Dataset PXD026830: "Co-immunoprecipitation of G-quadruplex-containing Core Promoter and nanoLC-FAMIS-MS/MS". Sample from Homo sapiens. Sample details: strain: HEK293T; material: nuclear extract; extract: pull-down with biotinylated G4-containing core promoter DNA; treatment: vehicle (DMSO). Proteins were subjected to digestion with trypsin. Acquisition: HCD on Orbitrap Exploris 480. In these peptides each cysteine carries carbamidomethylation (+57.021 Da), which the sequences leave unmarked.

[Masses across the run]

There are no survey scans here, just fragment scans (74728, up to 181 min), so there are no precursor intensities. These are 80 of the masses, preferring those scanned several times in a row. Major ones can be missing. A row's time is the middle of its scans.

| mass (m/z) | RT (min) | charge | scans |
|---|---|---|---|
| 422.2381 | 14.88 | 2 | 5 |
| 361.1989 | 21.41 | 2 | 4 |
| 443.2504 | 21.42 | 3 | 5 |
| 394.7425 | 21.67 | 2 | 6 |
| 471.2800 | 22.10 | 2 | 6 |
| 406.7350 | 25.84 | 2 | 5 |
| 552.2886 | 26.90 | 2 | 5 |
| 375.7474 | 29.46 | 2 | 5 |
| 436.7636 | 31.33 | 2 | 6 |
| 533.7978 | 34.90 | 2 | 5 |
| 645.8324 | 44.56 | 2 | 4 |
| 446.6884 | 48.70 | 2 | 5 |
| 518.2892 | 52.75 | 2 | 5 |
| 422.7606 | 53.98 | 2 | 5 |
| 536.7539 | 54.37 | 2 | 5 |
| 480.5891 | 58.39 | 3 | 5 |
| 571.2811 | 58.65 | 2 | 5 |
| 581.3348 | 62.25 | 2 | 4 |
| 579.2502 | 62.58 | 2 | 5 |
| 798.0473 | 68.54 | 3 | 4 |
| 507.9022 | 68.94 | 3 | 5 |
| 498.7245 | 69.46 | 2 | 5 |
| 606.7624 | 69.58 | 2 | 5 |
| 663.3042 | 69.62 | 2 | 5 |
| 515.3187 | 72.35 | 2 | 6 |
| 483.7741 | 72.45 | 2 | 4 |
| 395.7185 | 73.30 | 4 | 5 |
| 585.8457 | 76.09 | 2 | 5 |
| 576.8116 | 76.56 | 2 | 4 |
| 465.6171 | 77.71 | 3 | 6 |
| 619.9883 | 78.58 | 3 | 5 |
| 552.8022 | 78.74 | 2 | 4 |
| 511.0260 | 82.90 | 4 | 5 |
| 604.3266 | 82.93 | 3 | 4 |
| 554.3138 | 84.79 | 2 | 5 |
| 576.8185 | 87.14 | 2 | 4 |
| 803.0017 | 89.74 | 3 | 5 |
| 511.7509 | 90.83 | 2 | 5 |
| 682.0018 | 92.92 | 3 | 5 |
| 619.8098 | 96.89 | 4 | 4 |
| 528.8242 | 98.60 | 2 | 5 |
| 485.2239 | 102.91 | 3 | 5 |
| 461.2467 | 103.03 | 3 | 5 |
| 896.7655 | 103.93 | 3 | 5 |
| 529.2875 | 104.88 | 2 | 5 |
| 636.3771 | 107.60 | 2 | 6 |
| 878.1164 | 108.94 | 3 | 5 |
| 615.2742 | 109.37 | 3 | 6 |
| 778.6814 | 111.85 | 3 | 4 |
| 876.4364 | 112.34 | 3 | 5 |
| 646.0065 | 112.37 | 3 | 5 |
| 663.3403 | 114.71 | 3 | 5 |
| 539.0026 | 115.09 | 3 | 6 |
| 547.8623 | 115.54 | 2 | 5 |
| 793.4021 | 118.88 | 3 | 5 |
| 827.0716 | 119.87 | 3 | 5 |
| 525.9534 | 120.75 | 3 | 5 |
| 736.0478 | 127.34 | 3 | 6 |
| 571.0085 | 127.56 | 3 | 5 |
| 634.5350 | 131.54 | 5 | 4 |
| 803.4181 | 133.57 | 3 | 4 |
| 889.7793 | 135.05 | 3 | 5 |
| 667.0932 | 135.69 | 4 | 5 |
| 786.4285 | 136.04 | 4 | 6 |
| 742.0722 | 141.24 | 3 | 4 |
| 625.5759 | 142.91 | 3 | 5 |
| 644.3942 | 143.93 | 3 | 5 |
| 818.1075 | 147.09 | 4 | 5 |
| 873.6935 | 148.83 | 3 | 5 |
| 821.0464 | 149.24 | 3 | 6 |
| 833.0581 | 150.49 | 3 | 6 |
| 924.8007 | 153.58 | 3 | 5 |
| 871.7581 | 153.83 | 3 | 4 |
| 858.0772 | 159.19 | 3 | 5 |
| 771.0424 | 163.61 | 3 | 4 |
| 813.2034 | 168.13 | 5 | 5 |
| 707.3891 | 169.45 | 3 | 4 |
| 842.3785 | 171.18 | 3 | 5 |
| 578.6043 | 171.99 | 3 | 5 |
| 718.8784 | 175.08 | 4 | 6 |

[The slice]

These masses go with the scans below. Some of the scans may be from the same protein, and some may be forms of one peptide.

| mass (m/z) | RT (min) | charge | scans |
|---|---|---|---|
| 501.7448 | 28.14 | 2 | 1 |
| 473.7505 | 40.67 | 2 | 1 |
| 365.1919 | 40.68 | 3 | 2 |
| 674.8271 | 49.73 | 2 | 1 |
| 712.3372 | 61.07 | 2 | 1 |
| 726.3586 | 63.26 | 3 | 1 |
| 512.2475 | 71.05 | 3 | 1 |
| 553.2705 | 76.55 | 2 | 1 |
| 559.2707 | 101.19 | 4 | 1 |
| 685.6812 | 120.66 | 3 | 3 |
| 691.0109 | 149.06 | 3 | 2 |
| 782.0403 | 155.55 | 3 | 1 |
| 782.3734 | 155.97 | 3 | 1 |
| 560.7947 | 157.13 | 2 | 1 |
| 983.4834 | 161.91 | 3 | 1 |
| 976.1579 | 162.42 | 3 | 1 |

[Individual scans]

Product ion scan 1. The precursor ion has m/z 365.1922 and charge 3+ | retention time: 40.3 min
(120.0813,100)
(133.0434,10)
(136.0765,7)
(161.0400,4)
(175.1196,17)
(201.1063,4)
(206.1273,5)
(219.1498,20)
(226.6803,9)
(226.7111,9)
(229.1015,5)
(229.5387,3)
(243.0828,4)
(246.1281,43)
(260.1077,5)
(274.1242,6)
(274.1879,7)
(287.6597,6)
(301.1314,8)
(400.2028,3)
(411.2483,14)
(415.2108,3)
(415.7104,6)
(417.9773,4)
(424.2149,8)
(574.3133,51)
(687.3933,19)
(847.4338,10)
Proposed peptides:
1) FVCIYHVR, 99%
Source protein: Periodic tryptophan protein 2 homolog (PWP2, Q15269)
Peaks accounted for: imm. F (120.08), imm. C(cam) (133.04), imm. Y (136.08), y1 (175.12), y3(2+) (206.13), a2 (219.15), int. CI-28 (246.13), int. VC (260.11), int. CI (274.12), y2 (274.19), y4(2+) (287.66), int. YH (301.13), int. YHV (400.20), y3 (411.25), y6(2+) (424.21), y4 (574.31), y5 (687.39), y6 (847.43)

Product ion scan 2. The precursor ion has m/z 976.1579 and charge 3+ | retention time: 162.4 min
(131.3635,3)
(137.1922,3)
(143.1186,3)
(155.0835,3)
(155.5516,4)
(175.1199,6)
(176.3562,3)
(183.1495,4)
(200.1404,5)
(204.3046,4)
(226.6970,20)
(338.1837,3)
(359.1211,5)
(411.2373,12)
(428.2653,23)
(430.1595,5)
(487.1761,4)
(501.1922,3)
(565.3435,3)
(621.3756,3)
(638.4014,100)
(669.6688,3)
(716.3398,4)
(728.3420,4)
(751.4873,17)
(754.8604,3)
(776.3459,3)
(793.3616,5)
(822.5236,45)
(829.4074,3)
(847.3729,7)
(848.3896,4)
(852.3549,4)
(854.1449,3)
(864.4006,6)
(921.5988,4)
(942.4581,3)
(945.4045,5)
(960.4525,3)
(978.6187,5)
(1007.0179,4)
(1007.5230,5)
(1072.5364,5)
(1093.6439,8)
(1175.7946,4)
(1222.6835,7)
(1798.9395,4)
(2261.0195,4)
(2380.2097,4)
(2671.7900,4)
Proposed peptides:
1) MTEFGNLALIDQDAGQEDGVAIPLPGVR, 90%
Source protein: Periodic tryptophan protein 2 homolog (PWP2, Q15269)
Peaks accounted for: int. PG (155.08), y1 (175.12), int. DQD (359.12), y4-17 (411.24), y4 (428.27), int. DQDA (430.16), y6-17 (621.38), y6 (638.40), y7 (751.49), b7 (793.36), y8 (822.52), b8-17 (847.37), b8 (864.40), y9 (921.60), b9-17 (960.45), y10 (978.62), y11 (1093.64), y12 (1222.68)

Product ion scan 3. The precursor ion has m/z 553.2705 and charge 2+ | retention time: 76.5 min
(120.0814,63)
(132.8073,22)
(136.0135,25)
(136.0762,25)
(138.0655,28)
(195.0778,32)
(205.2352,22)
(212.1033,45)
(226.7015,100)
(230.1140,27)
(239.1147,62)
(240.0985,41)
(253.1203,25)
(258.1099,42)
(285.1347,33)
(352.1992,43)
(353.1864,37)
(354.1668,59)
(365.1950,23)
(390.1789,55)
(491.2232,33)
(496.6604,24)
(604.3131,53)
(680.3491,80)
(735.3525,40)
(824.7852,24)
Proposed peptides:
1) QELMLTHFS, 99%
Source protein: Putative nuclease HARBI1 (HARBI1, Q96MB7)
Peaks accounted for: imm. F (120.08), a2 (230.11), int. TH (239.11), b2-18 (240.10), y2 (253.12), b2 (258.11), int. HF (285.13), int. LTH (352.20), b3-18 (353.19), b3-17 (354.17), y3 (390.18), y4 (491.22), y5 (604.31), y6 (735.35)

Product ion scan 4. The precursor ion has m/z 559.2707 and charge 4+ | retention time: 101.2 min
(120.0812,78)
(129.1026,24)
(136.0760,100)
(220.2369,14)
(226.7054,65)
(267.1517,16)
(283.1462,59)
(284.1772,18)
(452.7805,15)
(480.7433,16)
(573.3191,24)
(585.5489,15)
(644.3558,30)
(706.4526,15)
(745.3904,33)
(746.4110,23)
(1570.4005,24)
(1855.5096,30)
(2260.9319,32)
Proposed peptides:
1) YFFNKEGDFNNLTAAAFHK, 60%
Source protein: Periodic tryptophan protein 2 homolog (PWP2, Q15269), if the peptide is right
Peaks accounted for: imm. F (120.08), y1-18 (129.10), imm. Y (136.08), a2 (283.15), y2 (284.18), y5 (573.32), y6 (644.36), y7 (745.39)

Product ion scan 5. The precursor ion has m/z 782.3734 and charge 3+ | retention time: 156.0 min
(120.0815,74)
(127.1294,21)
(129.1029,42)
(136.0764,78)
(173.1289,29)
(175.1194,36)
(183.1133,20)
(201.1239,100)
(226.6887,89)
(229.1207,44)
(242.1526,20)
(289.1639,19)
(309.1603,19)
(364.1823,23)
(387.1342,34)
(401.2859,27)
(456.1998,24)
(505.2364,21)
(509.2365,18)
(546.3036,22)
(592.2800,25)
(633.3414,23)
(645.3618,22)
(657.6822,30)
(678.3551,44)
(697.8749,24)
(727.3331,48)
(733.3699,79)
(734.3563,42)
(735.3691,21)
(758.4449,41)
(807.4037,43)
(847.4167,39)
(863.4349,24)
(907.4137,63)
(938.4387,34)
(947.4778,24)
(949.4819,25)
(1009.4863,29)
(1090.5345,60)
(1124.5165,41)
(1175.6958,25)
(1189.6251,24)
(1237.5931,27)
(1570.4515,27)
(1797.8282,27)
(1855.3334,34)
Proposed peptides:
1) RFEISCNLSLDAMEEFLNR picked at isotope +1, 99%
Source protein: Periodic tryptophan protein 2 homolog (PWP2, Q15269)
Peaks accounted for: imm. F (120.08), y1 (175.12), y2 (289.16), y8(2+) (505.24), b4 (546.30), b5 (633.34), y5 (678.36), y6 (807.40), b7 (907.41), y7 (938.44), y8 (1009.49), y9 (1124.52), y10 (1237.59)

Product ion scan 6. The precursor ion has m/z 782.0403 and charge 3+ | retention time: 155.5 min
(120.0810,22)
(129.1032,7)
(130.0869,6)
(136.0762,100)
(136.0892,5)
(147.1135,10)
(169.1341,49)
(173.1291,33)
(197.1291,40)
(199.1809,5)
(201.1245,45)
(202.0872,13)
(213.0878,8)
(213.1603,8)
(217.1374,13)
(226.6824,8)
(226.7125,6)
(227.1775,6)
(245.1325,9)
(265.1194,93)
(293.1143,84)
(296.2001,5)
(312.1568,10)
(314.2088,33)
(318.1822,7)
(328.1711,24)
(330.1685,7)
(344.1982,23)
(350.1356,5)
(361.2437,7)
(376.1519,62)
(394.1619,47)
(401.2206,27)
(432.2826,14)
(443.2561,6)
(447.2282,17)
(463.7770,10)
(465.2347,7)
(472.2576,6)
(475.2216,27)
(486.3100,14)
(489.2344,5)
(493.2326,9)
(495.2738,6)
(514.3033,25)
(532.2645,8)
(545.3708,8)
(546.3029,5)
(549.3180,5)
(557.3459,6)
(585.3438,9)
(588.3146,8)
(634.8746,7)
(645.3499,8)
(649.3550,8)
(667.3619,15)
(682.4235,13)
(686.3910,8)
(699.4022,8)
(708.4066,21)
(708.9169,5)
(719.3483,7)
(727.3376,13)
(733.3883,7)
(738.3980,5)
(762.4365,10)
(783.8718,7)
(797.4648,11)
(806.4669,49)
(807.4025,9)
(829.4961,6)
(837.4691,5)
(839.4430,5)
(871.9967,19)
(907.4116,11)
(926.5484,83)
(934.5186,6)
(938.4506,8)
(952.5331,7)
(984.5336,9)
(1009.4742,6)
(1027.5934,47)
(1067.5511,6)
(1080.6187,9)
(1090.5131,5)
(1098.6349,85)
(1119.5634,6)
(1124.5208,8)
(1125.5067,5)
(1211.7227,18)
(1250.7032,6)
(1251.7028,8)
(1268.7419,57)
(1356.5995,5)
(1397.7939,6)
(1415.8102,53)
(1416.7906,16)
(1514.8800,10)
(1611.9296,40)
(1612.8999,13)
Proposed peptides:
1) RFEISCNLSLDAMEEFLNR, 90%
Source protein: Periodic tryptophan protein 2 homolog (PWP2, Q15269)
Peaks accounted for: imm. F (120.08), b4 (546.30), y4 (549.32), y12(2+) (719.35), y6 (807.40), b7 (907.41), y7 (938.45), y8 (1009.47), b9-17 (1090.51), y9 (1124.52)

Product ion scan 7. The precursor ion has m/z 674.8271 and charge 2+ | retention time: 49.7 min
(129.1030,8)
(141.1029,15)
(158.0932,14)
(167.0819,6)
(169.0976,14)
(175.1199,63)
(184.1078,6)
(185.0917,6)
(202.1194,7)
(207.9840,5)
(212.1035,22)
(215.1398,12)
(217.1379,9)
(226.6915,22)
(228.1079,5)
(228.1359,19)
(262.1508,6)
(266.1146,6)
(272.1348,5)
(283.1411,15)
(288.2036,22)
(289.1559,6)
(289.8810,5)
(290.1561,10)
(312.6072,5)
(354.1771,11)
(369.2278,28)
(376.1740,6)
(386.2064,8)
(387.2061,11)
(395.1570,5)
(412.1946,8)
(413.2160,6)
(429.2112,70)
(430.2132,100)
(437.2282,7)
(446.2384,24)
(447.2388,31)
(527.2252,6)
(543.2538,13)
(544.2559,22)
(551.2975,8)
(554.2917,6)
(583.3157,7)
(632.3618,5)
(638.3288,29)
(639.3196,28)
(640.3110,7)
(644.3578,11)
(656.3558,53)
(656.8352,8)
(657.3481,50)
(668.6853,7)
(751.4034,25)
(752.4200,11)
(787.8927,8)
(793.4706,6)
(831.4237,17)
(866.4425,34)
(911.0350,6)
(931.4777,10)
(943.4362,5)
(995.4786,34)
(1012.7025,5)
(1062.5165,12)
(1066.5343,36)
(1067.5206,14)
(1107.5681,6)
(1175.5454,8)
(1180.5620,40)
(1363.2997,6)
Proposed peptides:
1) APNAEDLSYVNR, 99%
Source protein: Putative nuclease HARBI1 (HARBI1, Q96MB7)
Peaks accounted for: a2 (141.10), y1-17 (158.09), b2 (169.10), y1 (175.12), b3-17 (266.11), y2-17 (272.13), b3 (283.14), b4 (354.18), y4 (551.30), y5 (638.33), y11(2+) (639.32), y6 (751.40), y7 (866.44), y8 (995.48), y9 (1066.53), y10 (1180.56)

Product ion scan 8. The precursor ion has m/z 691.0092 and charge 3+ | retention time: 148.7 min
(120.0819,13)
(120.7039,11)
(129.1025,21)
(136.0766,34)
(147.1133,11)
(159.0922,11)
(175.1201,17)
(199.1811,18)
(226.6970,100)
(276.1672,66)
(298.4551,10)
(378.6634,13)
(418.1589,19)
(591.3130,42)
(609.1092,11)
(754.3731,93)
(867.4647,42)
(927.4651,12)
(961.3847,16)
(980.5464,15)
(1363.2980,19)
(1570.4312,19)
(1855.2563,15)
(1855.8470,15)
Proposed peptides:
1) CWAATTTEGLLIYSLDTR, 90%
Source protein: Periodic tryptophan protein 2 homolog (PWP2, Q15269)
Peaks accounted for: imm. Y (136.08), imm. W (159.09), y1 (175.12), y2 (276.17), b3 (418.16), y5 (591.31), y6 (754.37), y7 (867.46), y8 (980.55)

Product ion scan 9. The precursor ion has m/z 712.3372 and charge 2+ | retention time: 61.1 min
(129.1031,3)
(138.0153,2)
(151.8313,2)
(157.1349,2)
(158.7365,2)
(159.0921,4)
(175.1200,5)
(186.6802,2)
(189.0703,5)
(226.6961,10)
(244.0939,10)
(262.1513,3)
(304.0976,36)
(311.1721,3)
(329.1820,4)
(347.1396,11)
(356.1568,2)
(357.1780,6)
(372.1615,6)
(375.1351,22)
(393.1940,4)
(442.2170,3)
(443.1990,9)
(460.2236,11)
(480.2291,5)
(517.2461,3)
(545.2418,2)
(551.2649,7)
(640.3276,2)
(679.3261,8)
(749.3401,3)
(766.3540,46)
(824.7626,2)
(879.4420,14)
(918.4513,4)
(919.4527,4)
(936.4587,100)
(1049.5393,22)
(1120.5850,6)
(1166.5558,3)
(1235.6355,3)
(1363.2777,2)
Proposed peptides:
1) MGDAIGISQASMSR, 99%
Source protein: Putative nuclease HARBI1 (HARBI1, Q96MB7)
Peaks accounted for: y1 (175.12), b2 (189.07), int. GDA (244.09), y2 (262.15), b3 (304.10), int. ISQ-18 (311.17), int. ISQ (329.18), a4 (347.14), int. GDAI (357.18), b4 (375.14), y3 (393.19), y9-17(2+) (460.22), y4 (480.23), a6 (517.25), b6 (545.24), y5 (551.26), y6 (679.33), y7 (766.35), y8 (879.44), y9-18 (918.45), y9-18 iso1 (919.45), y9 (936.46), y10 (1049.54), y11 (1120.59)

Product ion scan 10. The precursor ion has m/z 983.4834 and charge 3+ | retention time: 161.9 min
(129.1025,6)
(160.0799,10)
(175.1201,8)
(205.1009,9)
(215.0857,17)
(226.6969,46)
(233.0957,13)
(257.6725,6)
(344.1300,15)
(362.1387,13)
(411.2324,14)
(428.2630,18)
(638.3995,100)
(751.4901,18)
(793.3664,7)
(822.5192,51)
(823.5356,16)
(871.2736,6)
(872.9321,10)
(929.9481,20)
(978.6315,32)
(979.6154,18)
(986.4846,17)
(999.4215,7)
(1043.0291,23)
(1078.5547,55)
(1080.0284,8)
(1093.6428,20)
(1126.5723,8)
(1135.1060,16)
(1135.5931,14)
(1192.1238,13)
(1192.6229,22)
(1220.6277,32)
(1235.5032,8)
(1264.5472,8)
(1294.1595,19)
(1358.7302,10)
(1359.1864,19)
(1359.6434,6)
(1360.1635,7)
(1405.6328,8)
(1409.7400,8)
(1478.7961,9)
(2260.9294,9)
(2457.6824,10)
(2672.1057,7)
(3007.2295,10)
Relative to scan 2, this peptide measures about 21.98 Da heavier. Recurring here: scan 2's b7, y1, y4, y6, y7, y8 and y11.
Proposed peptides:
1) MTEFGNLALIDQDAGQEDGVAIPLPGVR with a sodium ion in place of a proton (+21.982 Da); the site is not settled, 90%
Source protein: Periodic tryptophan protein 2 homolog (PWP2, Q15269)
Peaks accounted for: y1 (175.12), a2 (205.10), b2-18 (215.09), b2 (233.10), b3-18 (344.13), b3 (362.14), y4-17 (411.23), y4 (428.26), y6 (638.40), y7 (751.49), b7 (793.37), y8 (822.52), y18(2+) (929.95), y19(2+) (986.48), y20(2+) (1043.03), y21(2+) (1078.55), y11 (1093.64), y22-17(2+) (1126.57), y22(2+) (1135.11), y23(2+) (1192.12), y23(2+) iso1 (1192.62), y24(2+) (1220.63), y25(2+) (1294.16), y15 (1478.80)

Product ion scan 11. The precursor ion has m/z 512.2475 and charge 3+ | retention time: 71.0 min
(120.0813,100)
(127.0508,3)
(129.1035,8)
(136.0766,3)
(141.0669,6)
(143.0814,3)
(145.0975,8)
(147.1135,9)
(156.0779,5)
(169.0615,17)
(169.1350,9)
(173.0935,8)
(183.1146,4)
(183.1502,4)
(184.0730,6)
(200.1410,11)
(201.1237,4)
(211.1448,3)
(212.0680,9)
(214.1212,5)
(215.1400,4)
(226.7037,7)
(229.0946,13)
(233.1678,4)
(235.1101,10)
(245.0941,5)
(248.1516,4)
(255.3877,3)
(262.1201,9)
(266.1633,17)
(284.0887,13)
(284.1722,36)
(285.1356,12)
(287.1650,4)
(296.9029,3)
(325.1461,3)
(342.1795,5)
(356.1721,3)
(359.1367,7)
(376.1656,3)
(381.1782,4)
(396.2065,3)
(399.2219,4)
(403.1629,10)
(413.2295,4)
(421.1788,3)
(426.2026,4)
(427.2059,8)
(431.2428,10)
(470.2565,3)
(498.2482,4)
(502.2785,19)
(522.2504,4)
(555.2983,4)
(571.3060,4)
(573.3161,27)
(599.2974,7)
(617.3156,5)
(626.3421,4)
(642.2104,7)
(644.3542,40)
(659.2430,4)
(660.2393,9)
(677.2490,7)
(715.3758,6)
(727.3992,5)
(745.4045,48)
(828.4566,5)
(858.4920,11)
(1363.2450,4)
Proposed peptides:
1) EGDFNNLTAAAFHK, 99%
Source protein: Periodic tryptophan protein 2 homolog (PWP2, Q15269)
Peaks accounted for: imm. F (120.08), y1-18 (129.10), int. AA (143.08), int. TA-28 (145.10), y1 (147.11), b2-18 (169.06), int. TA (173.09), int. AAA (214.12), int. LT (215.14), int. NN (229.09), int. FN (262.12), y2-18 (266.16), b3-18 (284.09), y2 (284.17), int. FH (285.14), y5(2+) (287.17), int. NNL (342.18), int. AFH (356.17), int. FNN (376.17), y3-18 (413.23), y3 (431.24), y4 (502.28), y5 (573.32), y11(2+) (617.32), y6 (644.35), b6-18 (659.24), b6 (677.25), y7-18 (727.40), y7 (745.40), y8 (858.49)

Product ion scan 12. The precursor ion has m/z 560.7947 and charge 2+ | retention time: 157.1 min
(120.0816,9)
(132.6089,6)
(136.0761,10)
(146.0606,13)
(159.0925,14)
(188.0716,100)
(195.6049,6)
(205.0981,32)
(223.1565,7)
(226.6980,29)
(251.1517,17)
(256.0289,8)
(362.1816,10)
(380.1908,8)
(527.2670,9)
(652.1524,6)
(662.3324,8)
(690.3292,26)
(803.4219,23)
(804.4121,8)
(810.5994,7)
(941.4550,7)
Proposed peptides:
1) HLEFYLLW, 99%
Source protein: Periodic tryptophan protein 2 homolog (PWP2, Q15269)
Peaks accounted for: imm. F (120.08), imm. Y (136.08), imm. W (159.09), y1 (205.10), a2 (223.16), b2 (251.15), b3-18 (362.18), b3 (380.19), b4 (527.27), a5 (662.33), b5 (690.33), b6 (803.42)

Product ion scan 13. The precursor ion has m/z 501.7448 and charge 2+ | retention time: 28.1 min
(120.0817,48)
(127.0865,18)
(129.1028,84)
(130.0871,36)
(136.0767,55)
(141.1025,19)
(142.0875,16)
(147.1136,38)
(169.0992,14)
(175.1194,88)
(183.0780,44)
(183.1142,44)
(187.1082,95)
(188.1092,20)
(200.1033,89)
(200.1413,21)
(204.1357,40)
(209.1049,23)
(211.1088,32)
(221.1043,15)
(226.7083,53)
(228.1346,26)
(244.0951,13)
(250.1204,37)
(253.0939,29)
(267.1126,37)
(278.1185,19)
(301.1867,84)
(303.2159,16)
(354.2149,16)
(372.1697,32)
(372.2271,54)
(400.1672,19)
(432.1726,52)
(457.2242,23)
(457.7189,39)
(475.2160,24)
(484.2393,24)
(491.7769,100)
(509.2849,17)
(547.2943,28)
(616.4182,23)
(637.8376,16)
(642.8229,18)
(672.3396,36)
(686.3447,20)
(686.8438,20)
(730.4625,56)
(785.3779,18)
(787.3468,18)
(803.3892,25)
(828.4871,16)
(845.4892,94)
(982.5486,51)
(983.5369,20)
Proposed peptides:
1) AQMYHAPGK, 99%
Source protein: Periodic tryptophan protein 2 homolog (PWP2, Q15269)
Peaks accounted for: y1-18 (129.10), y1-17 (130.09), imm. Y (136.08), y1 (147.11), b2-17 (183.08), y2-17 (187.11), y2-17 iso1 (188.11), b2 (200.10), y2 (204.14), y3 (301.19), y4-18 (354.21), int. YHA (372.17), y4 (372.23), int. MYH (432.17), y8-17(2+) (457.72), y5 (509.28), y6 (672.34), y7 (803.39)

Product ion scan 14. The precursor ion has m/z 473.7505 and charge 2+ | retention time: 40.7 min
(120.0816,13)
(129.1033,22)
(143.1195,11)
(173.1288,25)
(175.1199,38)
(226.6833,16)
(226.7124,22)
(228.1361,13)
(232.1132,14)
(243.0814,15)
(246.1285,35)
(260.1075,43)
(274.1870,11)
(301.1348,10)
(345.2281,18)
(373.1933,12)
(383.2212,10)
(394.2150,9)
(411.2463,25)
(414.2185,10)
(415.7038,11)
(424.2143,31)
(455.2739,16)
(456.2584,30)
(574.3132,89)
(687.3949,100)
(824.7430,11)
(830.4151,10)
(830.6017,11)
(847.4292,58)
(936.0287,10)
Compared with scan 1, the neutral mass is about 147.07 Da lighter. The peaks in common include scan 1's y1, y2, y3, y4, y5, y6 and y6(2+).
Proposed peptides:
1) VCIYHVR, 99%
Source protein: Periodic tryptophan protein 2 homolog (PWP2, Q15269)
Peaks accounted for: y1 (175.12), a2 (232.11), b2 (260.11), y2 (274.19), b3 (373.19), y3-17 (394.22), y3 (411.25), int. IYH (414.22), y6-17(2+) (415.70), y6(2+) (424.21), y4 (574.31), y5 (687.39), y6 (847.43)

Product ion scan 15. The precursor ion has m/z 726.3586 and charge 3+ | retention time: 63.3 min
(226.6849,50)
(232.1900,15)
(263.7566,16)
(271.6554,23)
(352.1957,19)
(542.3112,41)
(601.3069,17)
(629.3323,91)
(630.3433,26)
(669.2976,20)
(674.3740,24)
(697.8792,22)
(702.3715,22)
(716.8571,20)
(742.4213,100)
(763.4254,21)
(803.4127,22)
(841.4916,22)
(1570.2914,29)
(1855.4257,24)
Proposed peptides:
1) RGNLNFTCDGNSVISPVGNR, 90%
Source protein: Periodic tryptophan protein 2 homolog (PWP2, Q15269)
Peaks accounted for: y5(2+) (271.66), y5 (542.31), y6 (629.33), a6 (674.37), b6 (702.37), y7 (742.42), b7 (803.41), y8 (841.49)

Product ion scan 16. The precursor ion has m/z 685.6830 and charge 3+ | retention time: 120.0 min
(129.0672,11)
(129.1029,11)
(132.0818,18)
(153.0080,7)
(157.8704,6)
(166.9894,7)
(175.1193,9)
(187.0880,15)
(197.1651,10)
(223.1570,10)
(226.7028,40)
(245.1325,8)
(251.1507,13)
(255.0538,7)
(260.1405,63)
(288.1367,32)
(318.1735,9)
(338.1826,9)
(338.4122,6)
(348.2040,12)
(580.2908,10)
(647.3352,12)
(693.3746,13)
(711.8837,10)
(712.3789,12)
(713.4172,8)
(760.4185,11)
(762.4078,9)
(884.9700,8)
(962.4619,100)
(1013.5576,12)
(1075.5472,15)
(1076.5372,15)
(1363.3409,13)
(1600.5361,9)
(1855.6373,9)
Proposed peptides:
1) TWLMTPLHIPETPAEYR, 90%
Source protein: Putative nuclease HARBI1 (HARBI1, Q96MB7)
Peaks accounted for: y1 (175.12), int. LH-28 (223.16), int. LM (245.13), int. LH (251.15), a2 (260.14), b2 (288.14), y2 (338.18), int. PLH (348.20), y12(2+) (711.88), y12(2+) iso1 (712.38), y13(2+) (762.41), y8 (962.46), y9 (1075.55)

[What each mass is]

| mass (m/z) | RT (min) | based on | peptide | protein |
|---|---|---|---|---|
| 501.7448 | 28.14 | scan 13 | AQMYHAPGK | PWP2 |
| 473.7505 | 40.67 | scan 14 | VCIYHVR | PWP2 |
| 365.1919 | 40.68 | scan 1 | FVCIYHVR | PWP2 |
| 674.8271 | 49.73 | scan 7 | APNAEDLSYVNR | HARBI1 |
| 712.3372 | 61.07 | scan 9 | MGDAIGISQASMSR | HARBI1 |
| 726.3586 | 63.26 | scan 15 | RGNLNFTCDGNSVISPVGNR | PWP2 |
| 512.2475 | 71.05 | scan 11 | EGDFNNLTAAAFHK | PWP2 |
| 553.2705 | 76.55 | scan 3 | QELMLTHFS | HARBI1 |
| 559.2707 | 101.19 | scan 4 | YFFNKEGDFNNLTAAAFHK (uncertain) | PWP2, if the peptide is right |
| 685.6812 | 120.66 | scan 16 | TWLMTPLHIPETPAEYR | HARBI1 |
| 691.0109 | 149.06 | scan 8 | CWAATTTEGLLIYSLDTR | PWP2 |
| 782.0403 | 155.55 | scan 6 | RFEISCNLSLDAMEEFLNR | PWP2 |
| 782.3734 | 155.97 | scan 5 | RFEISCNLSLDAMEEFLNR picked at isotope +1 | PWP2 |
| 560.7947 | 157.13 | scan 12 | HLEFYLLW | PWP2 |
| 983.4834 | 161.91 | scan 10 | MTEFGNLALIDQDAGQEDGVAIPLPGVR with a sodium ion in place of a proton (+21.982 Da); the site is not settled | PWP2 |
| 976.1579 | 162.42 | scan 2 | MTEFGNLALIDQDAGQEDGVAIPLPGVR | PWP2 |

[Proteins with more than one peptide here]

- Scans 1, 2, 5, 6, 8, 10, 11, 12, 13, 14 and 15: 9 peptides of Periodic tryptophan protein 2 homolog (PWP2, Q15269). These scans cover residues 17-36, 119-127, 285-298, 628-635, 642-660, 663-690, 716-733 and 815-822 of its 919 residues. Scan 4 may belong here too.
- Scans 3, 7, 9 and 16: 4 peptides of Putative nuclease HARBI1 (HARBI1, Q96MB7). These scans cover residues 89-102, 157-168, 232-248 and 341-349 of its 349 residues.